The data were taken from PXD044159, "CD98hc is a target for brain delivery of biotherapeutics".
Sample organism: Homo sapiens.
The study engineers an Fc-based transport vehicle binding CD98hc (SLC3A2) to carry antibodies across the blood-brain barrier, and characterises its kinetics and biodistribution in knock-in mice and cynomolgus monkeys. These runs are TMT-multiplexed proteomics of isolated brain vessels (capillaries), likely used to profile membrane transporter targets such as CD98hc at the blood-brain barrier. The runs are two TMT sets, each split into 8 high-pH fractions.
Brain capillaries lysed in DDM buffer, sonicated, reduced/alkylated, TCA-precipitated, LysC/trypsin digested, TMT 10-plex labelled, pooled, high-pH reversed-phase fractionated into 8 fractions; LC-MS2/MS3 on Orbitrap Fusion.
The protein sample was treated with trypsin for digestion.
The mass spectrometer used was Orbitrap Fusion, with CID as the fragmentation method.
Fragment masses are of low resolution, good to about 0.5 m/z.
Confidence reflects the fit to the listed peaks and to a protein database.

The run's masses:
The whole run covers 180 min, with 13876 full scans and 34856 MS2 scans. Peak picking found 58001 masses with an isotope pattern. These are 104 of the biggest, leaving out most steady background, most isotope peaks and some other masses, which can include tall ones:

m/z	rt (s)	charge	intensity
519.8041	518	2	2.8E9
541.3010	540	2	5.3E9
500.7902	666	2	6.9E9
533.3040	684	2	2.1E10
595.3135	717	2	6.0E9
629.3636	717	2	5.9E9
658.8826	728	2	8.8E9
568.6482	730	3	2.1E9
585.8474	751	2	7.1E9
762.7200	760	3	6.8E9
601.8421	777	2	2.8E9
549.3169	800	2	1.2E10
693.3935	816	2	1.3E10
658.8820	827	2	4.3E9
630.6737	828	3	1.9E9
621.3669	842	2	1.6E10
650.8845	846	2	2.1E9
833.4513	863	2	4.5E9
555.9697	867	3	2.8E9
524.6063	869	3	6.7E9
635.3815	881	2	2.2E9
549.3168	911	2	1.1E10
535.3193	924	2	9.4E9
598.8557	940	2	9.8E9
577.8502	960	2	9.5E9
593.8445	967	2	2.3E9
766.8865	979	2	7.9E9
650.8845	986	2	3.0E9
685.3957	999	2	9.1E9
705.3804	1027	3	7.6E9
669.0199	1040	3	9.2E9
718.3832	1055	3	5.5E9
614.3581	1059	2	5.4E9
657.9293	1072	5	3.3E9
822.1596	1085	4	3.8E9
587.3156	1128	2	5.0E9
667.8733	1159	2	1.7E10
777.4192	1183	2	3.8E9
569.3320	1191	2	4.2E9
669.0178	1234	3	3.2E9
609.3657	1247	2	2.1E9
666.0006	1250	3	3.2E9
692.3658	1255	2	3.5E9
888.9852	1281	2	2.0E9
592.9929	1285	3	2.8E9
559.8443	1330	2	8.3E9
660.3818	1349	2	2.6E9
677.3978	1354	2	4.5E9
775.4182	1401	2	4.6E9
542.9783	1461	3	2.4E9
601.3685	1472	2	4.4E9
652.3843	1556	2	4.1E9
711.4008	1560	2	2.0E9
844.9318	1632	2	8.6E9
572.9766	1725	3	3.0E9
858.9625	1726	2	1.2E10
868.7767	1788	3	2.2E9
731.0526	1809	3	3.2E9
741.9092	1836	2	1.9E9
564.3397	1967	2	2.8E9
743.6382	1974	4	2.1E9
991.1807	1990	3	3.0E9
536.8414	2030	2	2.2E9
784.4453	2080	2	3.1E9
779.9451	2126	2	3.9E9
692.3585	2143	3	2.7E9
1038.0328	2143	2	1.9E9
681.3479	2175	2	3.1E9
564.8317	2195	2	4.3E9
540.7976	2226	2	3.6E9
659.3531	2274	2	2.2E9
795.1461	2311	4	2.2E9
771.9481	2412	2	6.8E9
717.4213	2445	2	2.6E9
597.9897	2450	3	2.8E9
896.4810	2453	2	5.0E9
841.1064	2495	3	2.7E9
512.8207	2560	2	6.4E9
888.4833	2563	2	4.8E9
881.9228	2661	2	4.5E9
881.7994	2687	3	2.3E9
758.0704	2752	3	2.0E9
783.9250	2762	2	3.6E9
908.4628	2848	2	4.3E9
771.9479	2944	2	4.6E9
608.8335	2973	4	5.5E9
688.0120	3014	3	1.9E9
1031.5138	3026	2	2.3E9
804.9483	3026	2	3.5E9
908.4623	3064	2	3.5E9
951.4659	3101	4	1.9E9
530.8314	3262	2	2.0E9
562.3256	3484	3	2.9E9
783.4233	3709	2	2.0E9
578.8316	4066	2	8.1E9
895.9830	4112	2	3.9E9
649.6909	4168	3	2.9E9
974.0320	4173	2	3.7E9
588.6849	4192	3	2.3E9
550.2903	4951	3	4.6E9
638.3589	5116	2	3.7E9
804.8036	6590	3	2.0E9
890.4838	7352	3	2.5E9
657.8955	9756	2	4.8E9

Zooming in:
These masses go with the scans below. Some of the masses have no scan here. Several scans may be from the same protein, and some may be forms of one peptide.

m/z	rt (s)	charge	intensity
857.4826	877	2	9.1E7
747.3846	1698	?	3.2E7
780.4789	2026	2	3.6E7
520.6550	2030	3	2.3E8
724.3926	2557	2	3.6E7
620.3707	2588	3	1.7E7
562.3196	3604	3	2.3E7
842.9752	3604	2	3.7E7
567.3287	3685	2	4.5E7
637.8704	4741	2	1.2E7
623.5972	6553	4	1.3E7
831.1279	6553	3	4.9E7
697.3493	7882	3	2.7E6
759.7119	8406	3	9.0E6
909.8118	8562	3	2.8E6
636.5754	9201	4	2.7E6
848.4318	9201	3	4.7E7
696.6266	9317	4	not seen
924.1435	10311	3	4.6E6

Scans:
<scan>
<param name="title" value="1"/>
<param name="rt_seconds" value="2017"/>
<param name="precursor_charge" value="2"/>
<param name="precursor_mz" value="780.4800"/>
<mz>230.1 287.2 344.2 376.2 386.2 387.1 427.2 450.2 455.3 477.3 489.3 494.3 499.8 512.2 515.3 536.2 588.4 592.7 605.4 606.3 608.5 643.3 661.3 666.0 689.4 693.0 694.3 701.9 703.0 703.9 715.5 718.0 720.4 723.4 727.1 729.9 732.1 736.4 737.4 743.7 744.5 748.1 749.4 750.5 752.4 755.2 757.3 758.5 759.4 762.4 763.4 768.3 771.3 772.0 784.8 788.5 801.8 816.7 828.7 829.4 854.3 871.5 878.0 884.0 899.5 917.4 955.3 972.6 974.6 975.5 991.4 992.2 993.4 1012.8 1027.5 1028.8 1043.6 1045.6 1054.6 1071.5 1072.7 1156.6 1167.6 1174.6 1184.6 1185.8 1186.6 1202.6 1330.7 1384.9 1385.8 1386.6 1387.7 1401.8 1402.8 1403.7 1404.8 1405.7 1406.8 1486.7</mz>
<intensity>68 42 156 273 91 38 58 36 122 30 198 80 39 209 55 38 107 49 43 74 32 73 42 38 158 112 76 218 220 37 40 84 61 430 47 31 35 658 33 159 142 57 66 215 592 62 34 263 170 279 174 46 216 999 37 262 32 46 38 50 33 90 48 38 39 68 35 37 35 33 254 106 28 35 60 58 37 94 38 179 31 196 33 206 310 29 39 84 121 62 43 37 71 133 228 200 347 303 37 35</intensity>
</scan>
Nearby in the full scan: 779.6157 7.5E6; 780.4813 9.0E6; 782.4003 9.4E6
Matched peaks: 376.2 = y1 +K[TMT6plex], 489.3 = y2 +L, 588.4 = y3 +V, 689.4 = y4 +T, 788.5 = y5 +V, 1045.6 = y7 +QE, 1174.6 = y8 +E, 386.2 = b1 +[TMT6plex]-R, 515.3 = b2 +E, 643.3 = b3 +Q, 871.5 = b5 +EV, 1071.5 = b7 +TV, 1184.6 = b8 +L, 899.5 = y6-H2O, 1027.5 = y7-H2O, 854.3 = b5-NH3, 1054.6 = b7-NH3, 1167.6 = b8-NH3, 1043.6 = a7, 1156.6 = y8-H2O or a8, 771.3 = prec-H2O++, 1185.8 = b8 13C
Call: [TMT6plex]-REQEVTVLK[TMT6plex] (confidence 0.99)

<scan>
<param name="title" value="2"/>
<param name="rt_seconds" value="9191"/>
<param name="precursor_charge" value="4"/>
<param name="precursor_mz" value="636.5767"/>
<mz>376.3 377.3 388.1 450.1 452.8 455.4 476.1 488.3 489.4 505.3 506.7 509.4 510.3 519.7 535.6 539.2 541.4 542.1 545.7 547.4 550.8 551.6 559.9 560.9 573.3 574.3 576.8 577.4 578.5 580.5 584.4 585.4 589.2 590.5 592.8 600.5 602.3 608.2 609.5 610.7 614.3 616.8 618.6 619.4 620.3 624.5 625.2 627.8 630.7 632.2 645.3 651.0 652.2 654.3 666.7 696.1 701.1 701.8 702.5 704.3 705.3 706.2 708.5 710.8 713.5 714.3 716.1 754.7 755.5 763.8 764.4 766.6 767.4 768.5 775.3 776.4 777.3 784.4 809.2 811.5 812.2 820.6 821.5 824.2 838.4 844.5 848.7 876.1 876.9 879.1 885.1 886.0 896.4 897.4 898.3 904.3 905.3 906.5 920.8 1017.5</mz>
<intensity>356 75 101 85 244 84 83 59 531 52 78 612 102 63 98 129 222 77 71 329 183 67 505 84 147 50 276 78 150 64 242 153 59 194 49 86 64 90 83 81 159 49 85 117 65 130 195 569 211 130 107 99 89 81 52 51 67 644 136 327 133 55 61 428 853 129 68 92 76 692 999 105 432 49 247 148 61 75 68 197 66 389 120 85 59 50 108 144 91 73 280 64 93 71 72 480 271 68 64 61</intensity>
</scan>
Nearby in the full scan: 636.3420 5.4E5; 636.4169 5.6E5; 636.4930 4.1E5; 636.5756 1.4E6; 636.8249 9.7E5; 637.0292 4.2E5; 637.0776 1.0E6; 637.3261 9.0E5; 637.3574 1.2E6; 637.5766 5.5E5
Matched peaks: 539.2 = y4, 376.3 = y6++ +VL, 838.4 = y7 +S, 455.4 = y8++ +A, 576.8 = y10++ +NE, 713.5 = y12++ +C[Carbamidomethyl]L, 763.8 = y13++ +T, 820.6 = y14++ +L, 547.4 = y14+++, 885.1 = y15++ +E, 573.3 = b3 +[TMT6plex]-VED, 704.3 = b4 +M, 775.3 = b5 +A, 904.3 = b6 +E, 1017.5 = b7 +L, 632.2 = prec-H2O++++, 574.3 = b3 13C, 705.3 = b4 13C, 776.4 = b5 13C, 905.3 = b6 13C
Call: [TMT6plex]-VEDMAELTC[Carbamidomethyl]LNEASVLHNLR (confidence 0.99)

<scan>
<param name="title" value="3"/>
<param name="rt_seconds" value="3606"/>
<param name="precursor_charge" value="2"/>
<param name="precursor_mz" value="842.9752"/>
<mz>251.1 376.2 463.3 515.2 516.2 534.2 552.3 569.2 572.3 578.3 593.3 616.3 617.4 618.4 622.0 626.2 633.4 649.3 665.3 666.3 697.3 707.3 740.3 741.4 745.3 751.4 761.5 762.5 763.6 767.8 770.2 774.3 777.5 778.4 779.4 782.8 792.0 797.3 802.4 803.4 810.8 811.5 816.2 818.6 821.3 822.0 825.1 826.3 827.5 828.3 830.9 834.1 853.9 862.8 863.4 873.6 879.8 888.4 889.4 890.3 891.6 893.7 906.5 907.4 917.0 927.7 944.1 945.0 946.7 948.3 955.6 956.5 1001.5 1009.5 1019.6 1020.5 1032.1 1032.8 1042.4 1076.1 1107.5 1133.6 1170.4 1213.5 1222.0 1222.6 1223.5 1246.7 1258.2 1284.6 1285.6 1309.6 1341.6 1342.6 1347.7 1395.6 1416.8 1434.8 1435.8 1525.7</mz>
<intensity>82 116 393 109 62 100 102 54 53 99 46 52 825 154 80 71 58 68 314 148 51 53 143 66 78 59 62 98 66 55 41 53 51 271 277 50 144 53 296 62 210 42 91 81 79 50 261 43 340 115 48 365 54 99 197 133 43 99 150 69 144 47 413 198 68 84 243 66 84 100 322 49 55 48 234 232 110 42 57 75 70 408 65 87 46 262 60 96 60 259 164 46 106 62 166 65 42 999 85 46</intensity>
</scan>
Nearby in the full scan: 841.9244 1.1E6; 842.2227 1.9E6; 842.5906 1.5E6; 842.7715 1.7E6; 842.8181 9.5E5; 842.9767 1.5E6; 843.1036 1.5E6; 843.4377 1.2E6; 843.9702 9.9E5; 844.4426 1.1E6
Matched peaks: 376.2 = y1 +K[TMT6plex], 463.3 = y2 +S, 578.3 = y3 +D, 665.3 = y4 +S, 778.4 = y5 +L, 906.5 = y6 +Q, 1019.6 = y7 +I, 1133.6 = y8 +N, 1246.7 = y9 +L, 1347.7 = y10 +T, 1434.8 = y11 +S, 251.1 = b2 +HI, 552.3 = b5 +STL, 779.4 = b7 +NI, 1107.5 = b10 +QLS, 1222.6 = b11 +D, 1309.6 = b12 +S, 888.4 = y6-H2O, 1001.5 = y7-H2O, 1416.8 = y11-H2O, 534.2 = b5-H2O, 649.3 = b6-NH3, 762.5 = b7-NH3, 751.4 = a7, 889.4 = b8-H2O or y6-NH3, 834.1 = prec-H2O++, 1223.5 = b11 13C, 1435.8 = y11 13C
Call: HISTLNIQLSDSK[TMT6plex] (confidence 0.99)

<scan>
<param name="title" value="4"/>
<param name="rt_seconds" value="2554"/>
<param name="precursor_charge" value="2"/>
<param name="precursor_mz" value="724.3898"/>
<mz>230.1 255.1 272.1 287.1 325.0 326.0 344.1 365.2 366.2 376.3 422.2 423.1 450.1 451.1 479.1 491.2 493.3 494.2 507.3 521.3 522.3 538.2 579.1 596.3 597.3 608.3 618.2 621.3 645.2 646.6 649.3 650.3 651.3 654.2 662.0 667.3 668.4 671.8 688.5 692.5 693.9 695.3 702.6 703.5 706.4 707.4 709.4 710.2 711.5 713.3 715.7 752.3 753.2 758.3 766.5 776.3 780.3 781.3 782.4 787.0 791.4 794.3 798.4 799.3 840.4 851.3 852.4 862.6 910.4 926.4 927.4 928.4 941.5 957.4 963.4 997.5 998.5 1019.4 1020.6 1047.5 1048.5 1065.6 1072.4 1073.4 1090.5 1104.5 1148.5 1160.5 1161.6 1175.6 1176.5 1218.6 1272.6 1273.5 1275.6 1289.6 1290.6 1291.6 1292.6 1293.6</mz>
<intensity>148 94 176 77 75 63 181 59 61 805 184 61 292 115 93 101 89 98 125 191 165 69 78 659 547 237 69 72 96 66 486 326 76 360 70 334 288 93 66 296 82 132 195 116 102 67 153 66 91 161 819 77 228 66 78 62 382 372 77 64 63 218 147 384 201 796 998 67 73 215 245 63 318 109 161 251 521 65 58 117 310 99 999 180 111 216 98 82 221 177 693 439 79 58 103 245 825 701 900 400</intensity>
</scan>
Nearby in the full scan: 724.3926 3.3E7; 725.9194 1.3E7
Matched peaks: 376.3 = y1 +K[TMT6plex], 491.2 = y2 +D, 654.2 = y3 +Y, 753.2 = y4 +V, 840.4 = y5 +S, 941.5 = y6 +T, 1104.5 = y7 +Y, 344.1 = b1 +[TMT6plex]-N, 507.3 = b2 +Y, 608.3 = b3 +T, 695.3 = b4 +S, 794.3 = b5 +V, 957.4 = b6 +Y, 1072.4 = b7 +D, 776.3 = b5-H2O, 479.1 = a2, 715.7 = prec-H2O++, 1073.4 = b7 13C
Call: [TMT6plex]-NYTSVYDK[TMT6plex] (confidence 0.90); alternatively [TMT6plex]-GYAQMAPVQPR picked at isotope +1 (confidence 0.05)
The evidence is split between these peptides.

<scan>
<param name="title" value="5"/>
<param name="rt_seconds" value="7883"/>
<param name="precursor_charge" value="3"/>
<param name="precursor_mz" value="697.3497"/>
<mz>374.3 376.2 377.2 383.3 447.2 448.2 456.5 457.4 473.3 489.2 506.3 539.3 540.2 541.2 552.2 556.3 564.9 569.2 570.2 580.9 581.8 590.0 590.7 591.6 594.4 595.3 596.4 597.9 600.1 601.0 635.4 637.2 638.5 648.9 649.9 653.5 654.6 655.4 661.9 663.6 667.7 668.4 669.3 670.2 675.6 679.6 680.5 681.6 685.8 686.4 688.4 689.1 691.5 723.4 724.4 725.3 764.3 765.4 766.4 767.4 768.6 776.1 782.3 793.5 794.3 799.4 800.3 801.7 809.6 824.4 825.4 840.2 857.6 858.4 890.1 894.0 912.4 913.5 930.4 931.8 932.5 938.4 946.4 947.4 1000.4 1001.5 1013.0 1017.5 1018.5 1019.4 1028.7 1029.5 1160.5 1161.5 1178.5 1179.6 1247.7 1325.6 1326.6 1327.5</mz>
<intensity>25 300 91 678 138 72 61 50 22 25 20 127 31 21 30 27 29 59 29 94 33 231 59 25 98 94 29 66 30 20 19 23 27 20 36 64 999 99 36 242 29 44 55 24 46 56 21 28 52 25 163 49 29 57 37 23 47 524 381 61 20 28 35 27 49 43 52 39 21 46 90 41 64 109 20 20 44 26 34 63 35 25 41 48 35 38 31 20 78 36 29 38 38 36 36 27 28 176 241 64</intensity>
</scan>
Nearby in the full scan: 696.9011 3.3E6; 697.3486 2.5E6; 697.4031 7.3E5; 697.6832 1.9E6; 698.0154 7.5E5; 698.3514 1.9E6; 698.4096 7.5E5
Matched peaks: 376.2 = y1 +K[TMT6plex], 539.3 = y2 +Y, 668.4 = y3 +E, 765.4 = y4 +P, 383.3 = y4++, 912.4 = y5 +F, 489.2 = b2 +[TMT6plex]-VC[Carbamidomethyl], 1178.5 = b8, 590.0 = b8++, 1325.6 = b9 +F, 663.6 = b9++, 858.4 = b12++ +PEY, 580.9 = b8-H2O++, 654.6 = b9-H2O++, 377.2 = y1 13C, 540.2 = y2 13C, 913.5 = y5 13C, 1179.6 = b8 13C
Call: [TMT6plex]-VC[Carbamidomethyl]MDLNDTFPEYK[TMT6plex] (confidence 0.99)

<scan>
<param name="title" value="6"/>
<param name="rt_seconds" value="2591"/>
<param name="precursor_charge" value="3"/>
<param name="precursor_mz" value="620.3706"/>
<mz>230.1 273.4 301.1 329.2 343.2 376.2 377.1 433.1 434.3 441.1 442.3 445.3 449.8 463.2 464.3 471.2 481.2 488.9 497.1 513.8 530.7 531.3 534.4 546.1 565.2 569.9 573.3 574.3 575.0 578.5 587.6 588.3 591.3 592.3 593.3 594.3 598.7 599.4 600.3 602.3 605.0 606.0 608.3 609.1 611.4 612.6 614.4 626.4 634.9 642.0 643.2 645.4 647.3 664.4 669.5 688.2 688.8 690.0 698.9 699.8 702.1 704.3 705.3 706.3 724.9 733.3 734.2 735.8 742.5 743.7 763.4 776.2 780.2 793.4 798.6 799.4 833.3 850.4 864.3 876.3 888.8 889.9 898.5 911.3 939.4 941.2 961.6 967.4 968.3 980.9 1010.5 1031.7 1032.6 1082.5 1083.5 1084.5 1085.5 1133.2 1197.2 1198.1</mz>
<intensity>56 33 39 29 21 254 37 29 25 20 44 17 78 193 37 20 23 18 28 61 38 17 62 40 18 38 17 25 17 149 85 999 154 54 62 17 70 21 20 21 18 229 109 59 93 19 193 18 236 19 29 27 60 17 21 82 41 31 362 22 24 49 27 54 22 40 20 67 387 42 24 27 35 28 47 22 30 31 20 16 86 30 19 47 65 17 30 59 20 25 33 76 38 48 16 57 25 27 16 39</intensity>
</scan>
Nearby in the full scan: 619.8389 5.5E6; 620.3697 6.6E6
Matched peaks: 376.2 = y1 +K[TMT6plex], 463.2 = y2 +S, 591.3 = y3 +Q, 704.3 = y4 +L, 833.3 = y5 +E, 961.6 = y6 +Q, 799.4 = b5, 449.8 = b6++ +V, 513.8 = b7++ +Q, 578.5 = b8++ +E, 634.9 = b9++ +L, 698.9 = b10++ +Q, 742.5 = b11++ +S, 614.4 = prec-H2O+++, 377.1 = y1 13C, 464.3 = y2 13C, 592.3 = y3 13C, 705.3 = y4 13C
Call: K[TMT6plex]LEAQVQELQSK[TMT6plex] (confidence 0.90); alternatively [TMT6plex]-KLEAQVQELQSK[TMT6plex] (confidence 0.05)
Same sequence; the site is what is uncertain.

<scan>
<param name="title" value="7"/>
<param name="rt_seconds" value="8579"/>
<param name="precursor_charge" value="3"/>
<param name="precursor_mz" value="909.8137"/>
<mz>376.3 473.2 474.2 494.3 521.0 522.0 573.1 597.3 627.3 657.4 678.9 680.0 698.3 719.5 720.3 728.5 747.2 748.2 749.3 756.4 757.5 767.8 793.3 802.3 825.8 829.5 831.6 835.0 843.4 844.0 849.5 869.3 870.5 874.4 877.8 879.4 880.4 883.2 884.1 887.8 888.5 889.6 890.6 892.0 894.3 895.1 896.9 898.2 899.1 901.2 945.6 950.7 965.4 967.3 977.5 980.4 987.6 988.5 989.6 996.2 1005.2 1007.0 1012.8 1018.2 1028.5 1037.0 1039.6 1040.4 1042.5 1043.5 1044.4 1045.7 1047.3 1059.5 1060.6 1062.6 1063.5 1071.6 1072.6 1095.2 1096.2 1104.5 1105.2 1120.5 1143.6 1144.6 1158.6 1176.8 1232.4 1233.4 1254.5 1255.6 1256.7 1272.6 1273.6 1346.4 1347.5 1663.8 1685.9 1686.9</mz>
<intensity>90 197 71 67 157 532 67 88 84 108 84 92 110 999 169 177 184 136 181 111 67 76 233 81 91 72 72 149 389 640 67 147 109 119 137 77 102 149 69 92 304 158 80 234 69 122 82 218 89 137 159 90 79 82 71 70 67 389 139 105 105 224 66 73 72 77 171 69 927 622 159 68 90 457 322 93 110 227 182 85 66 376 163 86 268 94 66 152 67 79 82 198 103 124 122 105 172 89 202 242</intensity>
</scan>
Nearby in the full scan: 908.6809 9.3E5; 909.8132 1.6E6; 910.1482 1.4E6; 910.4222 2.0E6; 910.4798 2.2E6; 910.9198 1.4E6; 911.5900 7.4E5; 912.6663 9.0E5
Matched peaks: 494.3 = y4, 719.5 = y7 +PGA, 945.6 = y9 +PE, 473.2 = y9++, 1042.5 = y10 +P, 522.0 = y10++, 1143.6 = y11 +T, 1272.6 = y12 +E, 802.3 = b5, 988.5 = b7 +SV, 1059.5 = b8 +A, 1255.6 = b10 +PV, 793.3 = b13++ +TVE, 1685.9 = b14 +T, 843.4 = b14++, 892.0 = b15++ +P, 1005.2 = b17++ +PE, 883.2 = b15-H2O++, 996.2 = b17-H2O++, 720.3 = y7 13C, 989.6 = b7 13C, 1043.5 = y10 13C, 1060.6 = b8 13C, 1144.6 = y11 13C, 1256.7 = b10 13C, 1273.6 = y12 13C, 1686.9 = b14 13C
Call: [TMT6plex]-LAEC[Carbamidomethyl]VSVAPVTVETPPEPGATAFR (confidence 0.99)

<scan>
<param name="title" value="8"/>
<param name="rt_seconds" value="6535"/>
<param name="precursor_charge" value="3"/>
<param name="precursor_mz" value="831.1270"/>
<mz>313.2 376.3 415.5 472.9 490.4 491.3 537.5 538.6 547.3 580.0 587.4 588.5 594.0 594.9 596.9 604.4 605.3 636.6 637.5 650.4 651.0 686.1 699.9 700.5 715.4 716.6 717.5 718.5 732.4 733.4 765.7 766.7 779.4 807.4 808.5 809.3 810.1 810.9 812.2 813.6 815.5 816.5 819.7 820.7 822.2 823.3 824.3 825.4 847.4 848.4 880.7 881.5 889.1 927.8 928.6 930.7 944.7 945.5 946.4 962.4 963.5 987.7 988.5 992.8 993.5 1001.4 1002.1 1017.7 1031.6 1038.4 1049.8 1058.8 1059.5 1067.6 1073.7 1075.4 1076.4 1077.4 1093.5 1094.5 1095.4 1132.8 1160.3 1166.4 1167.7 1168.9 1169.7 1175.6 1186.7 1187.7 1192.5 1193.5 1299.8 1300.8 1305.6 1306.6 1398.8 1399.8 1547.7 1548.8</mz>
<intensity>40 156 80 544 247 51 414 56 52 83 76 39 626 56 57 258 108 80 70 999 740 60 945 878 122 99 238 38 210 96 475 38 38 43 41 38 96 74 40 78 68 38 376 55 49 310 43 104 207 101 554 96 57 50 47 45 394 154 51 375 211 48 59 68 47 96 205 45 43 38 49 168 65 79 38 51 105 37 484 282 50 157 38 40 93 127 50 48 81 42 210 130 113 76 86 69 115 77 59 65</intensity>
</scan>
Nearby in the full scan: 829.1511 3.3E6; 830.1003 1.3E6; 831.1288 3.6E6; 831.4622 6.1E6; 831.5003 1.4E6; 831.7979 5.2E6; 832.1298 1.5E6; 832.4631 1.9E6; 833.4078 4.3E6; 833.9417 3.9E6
Matched peaks: 376.3 = y1 +K[TMT6plex], 490.4 = y2 +N, 604.4 = y3 +N, 732.4 = y4 +Q, 847.4 = y5 +D, 962.4 = y6 +D, 1093.5 = y7 +M, 547.3 = y7++, 1192.5 = y8 +V, 596.9 = y8++, 1305.6 = y9 +L, 1547.7 = y11 +EI, 587.4 = b1 +[TMT6plex]-K[TMT6plex], 700.5 = b2 +L, 472.9 = b4++ +ED, 1073.7 = b5 +E, 537.5 = b5++, 1186.7 = b6 +I, 594.0 = b6++, 1299.8 = b7 +L, 650.4 = b7++, 1398.8 = b8 +V, 699.9 = b8++, 765.7 = b9++ +M, 823.3 = b10++ +D, 880.7 = b11++ +D, 944.7 = b12++ +Q, 1001.4 = b13++ +N, 1058.8 = b14++ +N, 715.4 = y4-NH3, 825.4 = prec-H2O+++, 491.3 = y2 13C, 588.5 = b1 13C, 605.3 = y3 13C, 733.4 = y4 13C, 848.4 = y5 13C, 963.5 = y6 13C, 1094.5 = y7 13C, 1187.7 = b6 13C, 1193.5 = y8 13C, 1300.8 = b7 13C, 1306.6 = y9 13C, 1399.8 = b8 13C, 1548.8 = y11 13C
Call: [TMT6plex]-K[TMT6plex]LEDEILVMDDQNNK[TMT6plex] (confidence 0.99)

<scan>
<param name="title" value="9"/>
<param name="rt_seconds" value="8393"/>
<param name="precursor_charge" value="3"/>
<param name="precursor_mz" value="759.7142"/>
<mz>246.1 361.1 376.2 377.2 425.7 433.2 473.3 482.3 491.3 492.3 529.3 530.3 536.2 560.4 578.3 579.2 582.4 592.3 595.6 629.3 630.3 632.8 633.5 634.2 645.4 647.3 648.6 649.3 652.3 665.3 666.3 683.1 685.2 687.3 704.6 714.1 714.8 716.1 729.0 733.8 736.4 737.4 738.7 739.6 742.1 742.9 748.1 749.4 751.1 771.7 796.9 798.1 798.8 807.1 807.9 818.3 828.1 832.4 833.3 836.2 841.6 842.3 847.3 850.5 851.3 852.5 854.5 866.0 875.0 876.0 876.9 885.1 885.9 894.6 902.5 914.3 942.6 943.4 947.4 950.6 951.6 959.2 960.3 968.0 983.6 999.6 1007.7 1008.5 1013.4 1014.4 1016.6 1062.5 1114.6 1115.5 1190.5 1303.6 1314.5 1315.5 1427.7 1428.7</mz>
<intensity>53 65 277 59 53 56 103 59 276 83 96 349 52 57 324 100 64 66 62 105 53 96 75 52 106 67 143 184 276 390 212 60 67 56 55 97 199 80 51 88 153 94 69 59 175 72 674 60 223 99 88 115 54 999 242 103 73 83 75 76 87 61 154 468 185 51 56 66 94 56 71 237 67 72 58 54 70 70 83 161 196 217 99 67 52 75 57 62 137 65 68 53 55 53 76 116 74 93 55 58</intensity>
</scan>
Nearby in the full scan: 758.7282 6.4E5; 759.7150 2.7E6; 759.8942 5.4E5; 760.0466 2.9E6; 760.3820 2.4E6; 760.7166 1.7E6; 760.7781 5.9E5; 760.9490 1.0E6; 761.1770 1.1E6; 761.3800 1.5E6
Matched peaks: 376.2 = y1 +K[TMT6plex], 491.3 = y2 +D, 578.3 = y3 +S, 665.3 = y4 +S, 736.4 = y5 +A, 425.7 = y6++ +N, 482.3 = y7++ +L, 582.4 = y9++ +SL, 632.8 = y10++ +T, 796.9 = y13++ +DNV, 959.2 = y16++ +PLN, 1016.6 = y17++ +D, 246.1 = b2 +NM, 361.1 = b3 +D, 685.2 = b6 +PLN, 914.3 = b8 +DN, 1013.4 = b9 +V, 1114.6 = b10 +T, 1314.5 = b12 +SL, 1427.7 = b13 +L, 714.8 = b13++, 771.7 = b14++ +N, 807.1 = b15++ +A, 951.6 = b18++ +SSD, 560.4 = y3-H2O, 647.3 = y4-H2O, 832.4 = y6-H2O, 885.1 = b17-H2O++, 473.3 = y2-H2O or y7-H2O++, 850.5 = b16++ or y6, 377.2 = y1 13C, 492.3 = y2 13C, 579.2 = y3 13C, 666.3 = y4 13C, 737.4 = y5 13C, 1014.4 = b9 13C, 1428.7 = b13 13C
Call: NMDPLNDNVTSLLNASSDK[TMT6plex] (confidence 0.99)

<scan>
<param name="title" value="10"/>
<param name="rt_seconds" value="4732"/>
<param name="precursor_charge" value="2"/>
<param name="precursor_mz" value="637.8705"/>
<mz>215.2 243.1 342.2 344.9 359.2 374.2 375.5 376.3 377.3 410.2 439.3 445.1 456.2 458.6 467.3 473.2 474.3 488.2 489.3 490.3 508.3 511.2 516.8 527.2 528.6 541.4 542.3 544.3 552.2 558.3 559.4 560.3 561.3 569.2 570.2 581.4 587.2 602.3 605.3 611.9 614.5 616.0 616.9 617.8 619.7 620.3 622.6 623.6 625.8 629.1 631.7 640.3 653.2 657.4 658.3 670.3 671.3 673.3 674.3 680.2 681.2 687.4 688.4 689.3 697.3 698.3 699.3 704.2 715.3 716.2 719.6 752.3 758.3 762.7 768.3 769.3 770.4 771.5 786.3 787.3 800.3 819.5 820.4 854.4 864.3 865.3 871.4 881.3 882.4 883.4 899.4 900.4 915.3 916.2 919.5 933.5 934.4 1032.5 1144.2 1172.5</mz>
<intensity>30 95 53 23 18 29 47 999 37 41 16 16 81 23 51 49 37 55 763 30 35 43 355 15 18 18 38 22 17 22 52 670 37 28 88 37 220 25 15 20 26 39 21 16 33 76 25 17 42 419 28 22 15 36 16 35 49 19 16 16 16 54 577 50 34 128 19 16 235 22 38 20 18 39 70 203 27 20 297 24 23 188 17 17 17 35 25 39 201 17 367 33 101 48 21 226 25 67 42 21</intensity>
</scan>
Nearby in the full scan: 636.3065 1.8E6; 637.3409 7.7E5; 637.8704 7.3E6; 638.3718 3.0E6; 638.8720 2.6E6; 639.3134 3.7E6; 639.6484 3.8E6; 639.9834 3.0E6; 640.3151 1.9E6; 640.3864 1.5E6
Matched peaks: 376.3 = y1 +K[TMT6plex], 489.3 = y2 +L, 560.3 = y3 +A, 688.4 = y4 +Q, 819.5 = y5 +M, 410.2 = y5++, 933.5 = y6 +N, 467.3 = y6++, 1032.5 = y7 +V, 516.8 = y7++, 243.1 = b2 +LE, 342.2 = b3 +V, 456.2 = b4 +N, 587.2 = b5 +M, 715.3 = b6 +Q, 786.3 = b7 +A, 899.4 = b8 +L, 569.2 = b5-H2O, 570.2 = b5-NH3, 697.3 = b6-H2O, 698.3 = b6-NH3, 768.3 = b7-H2O, 769.3 = b7-NH3, 882.4 = b8-NH3, 215.2 = a2, 687.4 = a6, 871.4 = a8, 629.1 = prec-H2O++, 377.3 = y1 13C, 490.3 = y2 13C, 561.3 = y3 13C, 689.3 = y4 13C, 699.3 = b6-NH3 13C, 716.2 = b6 13C, 770.4 = b7-NH3 13C, 787.3 = b7 13C, 820.4 = y5 13C, 883.4 = b8-NH3 13C, 900.4 = b8 13C, 934.4 = y6 13C
Call: LEVNMQALK[TMT6plex] (confidence 0.99)

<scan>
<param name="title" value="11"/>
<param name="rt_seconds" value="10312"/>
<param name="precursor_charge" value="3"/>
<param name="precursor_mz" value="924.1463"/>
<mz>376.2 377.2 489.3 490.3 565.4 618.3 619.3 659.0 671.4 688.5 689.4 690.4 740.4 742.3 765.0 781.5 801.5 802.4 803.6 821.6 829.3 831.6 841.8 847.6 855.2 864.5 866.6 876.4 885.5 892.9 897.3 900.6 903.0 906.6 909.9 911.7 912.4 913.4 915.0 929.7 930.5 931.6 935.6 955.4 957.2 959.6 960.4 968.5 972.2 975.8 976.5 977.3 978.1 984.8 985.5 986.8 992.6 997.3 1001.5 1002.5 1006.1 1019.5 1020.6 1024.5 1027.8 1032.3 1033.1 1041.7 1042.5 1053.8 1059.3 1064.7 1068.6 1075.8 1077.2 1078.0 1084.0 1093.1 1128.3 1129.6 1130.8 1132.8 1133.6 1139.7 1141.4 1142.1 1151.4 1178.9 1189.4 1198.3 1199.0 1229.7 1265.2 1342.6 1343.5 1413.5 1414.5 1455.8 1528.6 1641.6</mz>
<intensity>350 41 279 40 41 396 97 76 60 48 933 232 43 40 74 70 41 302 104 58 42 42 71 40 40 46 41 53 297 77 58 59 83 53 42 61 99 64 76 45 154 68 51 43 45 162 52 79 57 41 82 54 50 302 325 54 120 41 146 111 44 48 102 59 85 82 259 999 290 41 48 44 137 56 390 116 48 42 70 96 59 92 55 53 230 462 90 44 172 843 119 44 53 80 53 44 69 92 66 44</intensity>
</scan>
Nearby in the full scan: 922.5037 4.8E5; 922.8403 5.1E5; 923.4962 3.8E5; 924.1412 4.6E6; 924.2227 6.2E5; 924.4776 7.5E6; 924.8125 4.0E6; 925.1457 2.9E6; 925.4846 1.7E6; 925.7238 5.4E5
Matched peaks: 376.2 = y1 +K[TMT6plex], 489.3 = y2 +L, 618.3 = y3 +E, 689.4 = y4 +A, 802.4 = y5 +I, 930.5 = y6 +Q, 1001.5 = y7 +A, 1129.6 = y8 +Q, 968.5 = y15++, 1042.5 = y16++ +F, 1342.6 = b12, 1413.5 = b13 +A, 1528.6 = b14 +D, 1641.6 = b15 +L, 885.5 = b16++ +Q, 984.8 = b18++ +AQ, 1077.2 = b20++ +IA, 1141.4 = b21++ +E, 1198.3 = b22++ +L, 671.4 = y4-H2O, 959.6 = y15-H2O++, 1033.1 = y16-H2O++ or b19-NH3++, 377.2 = y1 13C, 490.3 = y2 13C, 619.3 = y3 13C, 690.4 = y4 13C, 803.6 = y5 13C, 931.6 = y6 13C, 1002.5 = y7 13C, 1343.5 = b12 13C
Call: LEGDASDFHEQIADLQAQIAELK[TMT6plex] (confidence 0.99)

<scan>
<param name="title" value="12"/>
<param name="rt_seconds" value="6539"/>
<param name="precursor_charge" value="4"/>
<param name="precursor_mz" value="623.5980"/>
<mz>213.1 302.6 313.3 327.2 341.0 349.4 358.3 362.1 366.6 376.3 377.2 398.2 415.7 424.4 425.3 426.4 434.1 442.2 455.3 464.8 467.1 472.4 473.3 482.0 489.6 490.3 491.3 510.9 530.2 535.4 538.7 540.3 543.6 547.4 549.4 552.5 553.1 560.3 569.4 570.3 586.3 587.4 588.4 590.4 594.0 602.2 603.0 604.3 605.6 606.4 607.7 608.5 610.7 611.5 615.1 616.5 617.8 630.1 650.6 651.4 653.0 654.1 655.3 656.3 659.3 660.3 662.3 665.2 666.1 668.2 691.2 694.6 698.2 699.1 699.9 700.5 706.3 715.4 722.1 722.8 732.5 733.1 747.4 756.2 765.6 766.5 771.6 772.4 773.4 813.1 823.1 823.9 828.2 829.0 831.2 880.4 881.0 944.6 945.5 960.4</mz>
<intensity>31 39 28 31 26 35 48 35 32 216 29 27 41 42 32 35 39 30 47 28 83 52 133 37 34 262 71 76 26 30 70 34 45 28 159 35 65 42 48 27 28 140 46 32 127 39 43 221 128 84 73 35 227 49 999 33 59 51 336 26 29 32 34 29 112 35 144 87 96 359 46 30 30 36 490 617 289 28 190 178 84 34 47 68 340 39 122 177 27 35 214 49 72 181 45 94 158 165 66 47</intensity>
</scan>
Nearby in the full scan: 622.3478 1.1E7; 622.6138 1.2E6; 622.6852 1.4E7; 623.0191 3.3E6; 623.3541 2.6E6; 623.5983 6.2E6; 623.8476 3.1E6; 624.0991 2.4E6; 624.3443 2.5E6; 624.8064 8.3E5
Same neutral mass as scan 8, in a different charge state and at about the same time. Recurring here: scan 8's b7++, b8++, b9++, b11++, y1, y2, y3 and y4.
Matched peaks: 376.3 = y1 +K[TMT6plex], 490.3 = y2 +N, 604.3 = y3 +N, 732.5 = y4 +Q, 587.4 = b1 +[TMT6plex]-K[TMT6plex], 700.5 = b2 +L, 594.0 = b6++, 650.6 = b7++ +L, 699.9 = b8++ +V, 765.6 = b9++ +M, 880.4 = b11++ +DD, 586.3 = y3-H2O, 823.1 = b10++ or y12-H2O++, 944.6 = b12++ or b4, 377.2 = y1 13C, 491.3 = y2 13C, 588.4 = b1 13C
Call: [TMT6plex]-K[TMT6plex]LEDEILVMDDQNNK[TMT6plex] (confidence 0.99)

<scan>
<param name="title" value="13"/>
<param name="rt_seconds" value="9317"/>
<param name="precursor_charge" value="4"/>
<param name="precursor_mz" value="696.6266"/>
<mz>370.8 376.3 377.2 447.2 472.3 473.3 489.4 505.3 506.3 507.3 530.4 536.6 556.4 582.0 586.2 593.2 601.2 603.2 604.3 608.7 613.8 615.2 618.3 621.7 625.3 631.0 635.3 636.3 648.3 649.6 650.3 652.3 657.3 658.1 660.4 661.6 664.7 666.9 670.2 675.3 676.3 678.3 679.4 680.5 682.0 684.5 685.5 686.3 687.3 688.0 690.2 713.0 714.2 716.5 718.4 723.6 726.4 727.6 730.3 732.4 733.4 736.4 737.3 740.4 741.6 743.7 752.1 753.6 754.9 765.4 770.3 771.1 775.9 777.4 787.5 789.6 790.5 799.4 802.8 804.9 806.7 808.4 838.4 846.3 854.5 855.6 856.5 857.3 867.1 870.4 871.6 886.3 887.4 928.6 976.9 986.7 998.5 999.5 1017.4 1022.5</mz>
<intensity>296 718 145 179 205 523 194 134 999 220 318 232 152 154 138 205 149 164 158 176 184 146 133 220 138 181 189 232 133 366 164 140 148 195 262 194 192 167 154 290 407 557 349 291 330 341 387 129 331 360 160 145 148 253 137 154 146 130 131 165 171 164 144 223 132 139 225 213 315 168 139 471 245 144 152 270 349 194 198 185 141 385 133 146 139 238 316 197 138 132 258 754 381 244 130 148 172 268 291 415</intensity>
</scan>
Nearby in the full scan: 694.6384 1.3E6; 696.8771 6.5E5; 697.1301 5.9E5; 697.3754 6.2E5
Matched peaks: 376.3 = y1 +K[TMT6plex], 473.3 = y2 +P, 530.4 = y3 +G, 649.6 = y10++, 871.6 = b6, 808.4 = b13++, 1022.5 = b17++, 740.4 = y5 or b5-H2O, 857.3 = y14++ or b14++, 377.2 = y1 13C
Call: [TMT6plex]-NVTLTLAEEASQEPEMAPLGPK[TMT6plex] (confidence 0.90)

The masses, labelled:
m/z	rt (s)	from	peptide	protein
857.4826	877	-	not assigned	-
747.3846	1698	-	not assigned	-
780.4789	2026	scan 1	[TMT6plex]-REQEVTVLK[TMT6plex]	MYH11
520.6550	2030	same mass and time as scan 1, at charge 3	[TMT6plex]-REQEVTVLK[TMT6plex]	MYH11
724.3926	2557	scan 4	[TMT6plex]-NYTSVYDK[TMT6plex]	GDA
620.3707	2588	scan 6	K[TMT6plex]LEAQVQELQSK[TMT6plex] (site uncertain)	MYH11
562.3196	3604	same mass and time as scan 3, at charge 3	HISTLNIQLSDSK[TMT6plex]	MYH11
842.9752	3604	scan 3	HISTLNIQLSDSK[TMT6plex]	MYH11
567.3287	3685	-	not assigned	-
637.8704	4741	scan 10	LEVNMQALK[TMT6plex]	MYH11
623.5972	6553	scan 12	[TMT6plex]-K[TMT6plex]LEDEILVMDDQNNK[TMT6plex]	MYH11
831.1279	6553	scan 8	[TMT6plex]-K[TMT6plex]LEDEILVMDDQNNK[TMT6plex]	MYH11
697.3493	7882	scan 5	[TMT6plex]-VC[Carbamidomethyl]MDLNDTFPEYK[TMT6plex]	GDA
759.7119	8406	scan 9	NMDPLNDNVTSLLNASSDK[TMT6plex]	MYH11
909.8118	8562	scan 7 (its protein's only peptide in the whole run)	[TMT6plex]-LAEC[Carbamidomethyl]VSVAPVTVETPPEPGATAFR	DOK1 (rests on one peptide)
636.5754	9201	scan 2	[TMT6plex]-VEDMAELTC[Carbamidomethyl]LNEASVLHNLR	MYH11
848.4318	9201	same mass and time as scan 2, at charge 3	[TMT6plex]-VEDMAELTC[Carbamidomethyl]LNEASVLHNLR	MYH11
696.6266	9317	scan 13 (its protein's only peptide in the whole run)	[TMT6plex]-NVTLTLAEEASQEPEMAPLGPK[TMT6plex]	APBB1 (rests on one peptide)
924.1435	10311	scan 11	LEGDASDFHEQIADLQAQIAELK[TMT6plex]	MYH11

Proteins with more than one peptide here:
- Scans 1, 2, 3, 6, 8, 9, 10, 11 and 12: 8 peptides of Myosin-11 (MYH11, P35749). These scans cover residues 87-106, 595-613, 982-996, 1060-1082, 1172-1180, 1256-1267, 1365-1377 and 1565-1573 of its 1972 residues.
- Scans 4 and 5: 2 peptides of Guanine deaminase (GDA, Q9Y2T3). These scans cover residues 169-181 and 260-267 of its 454 residues.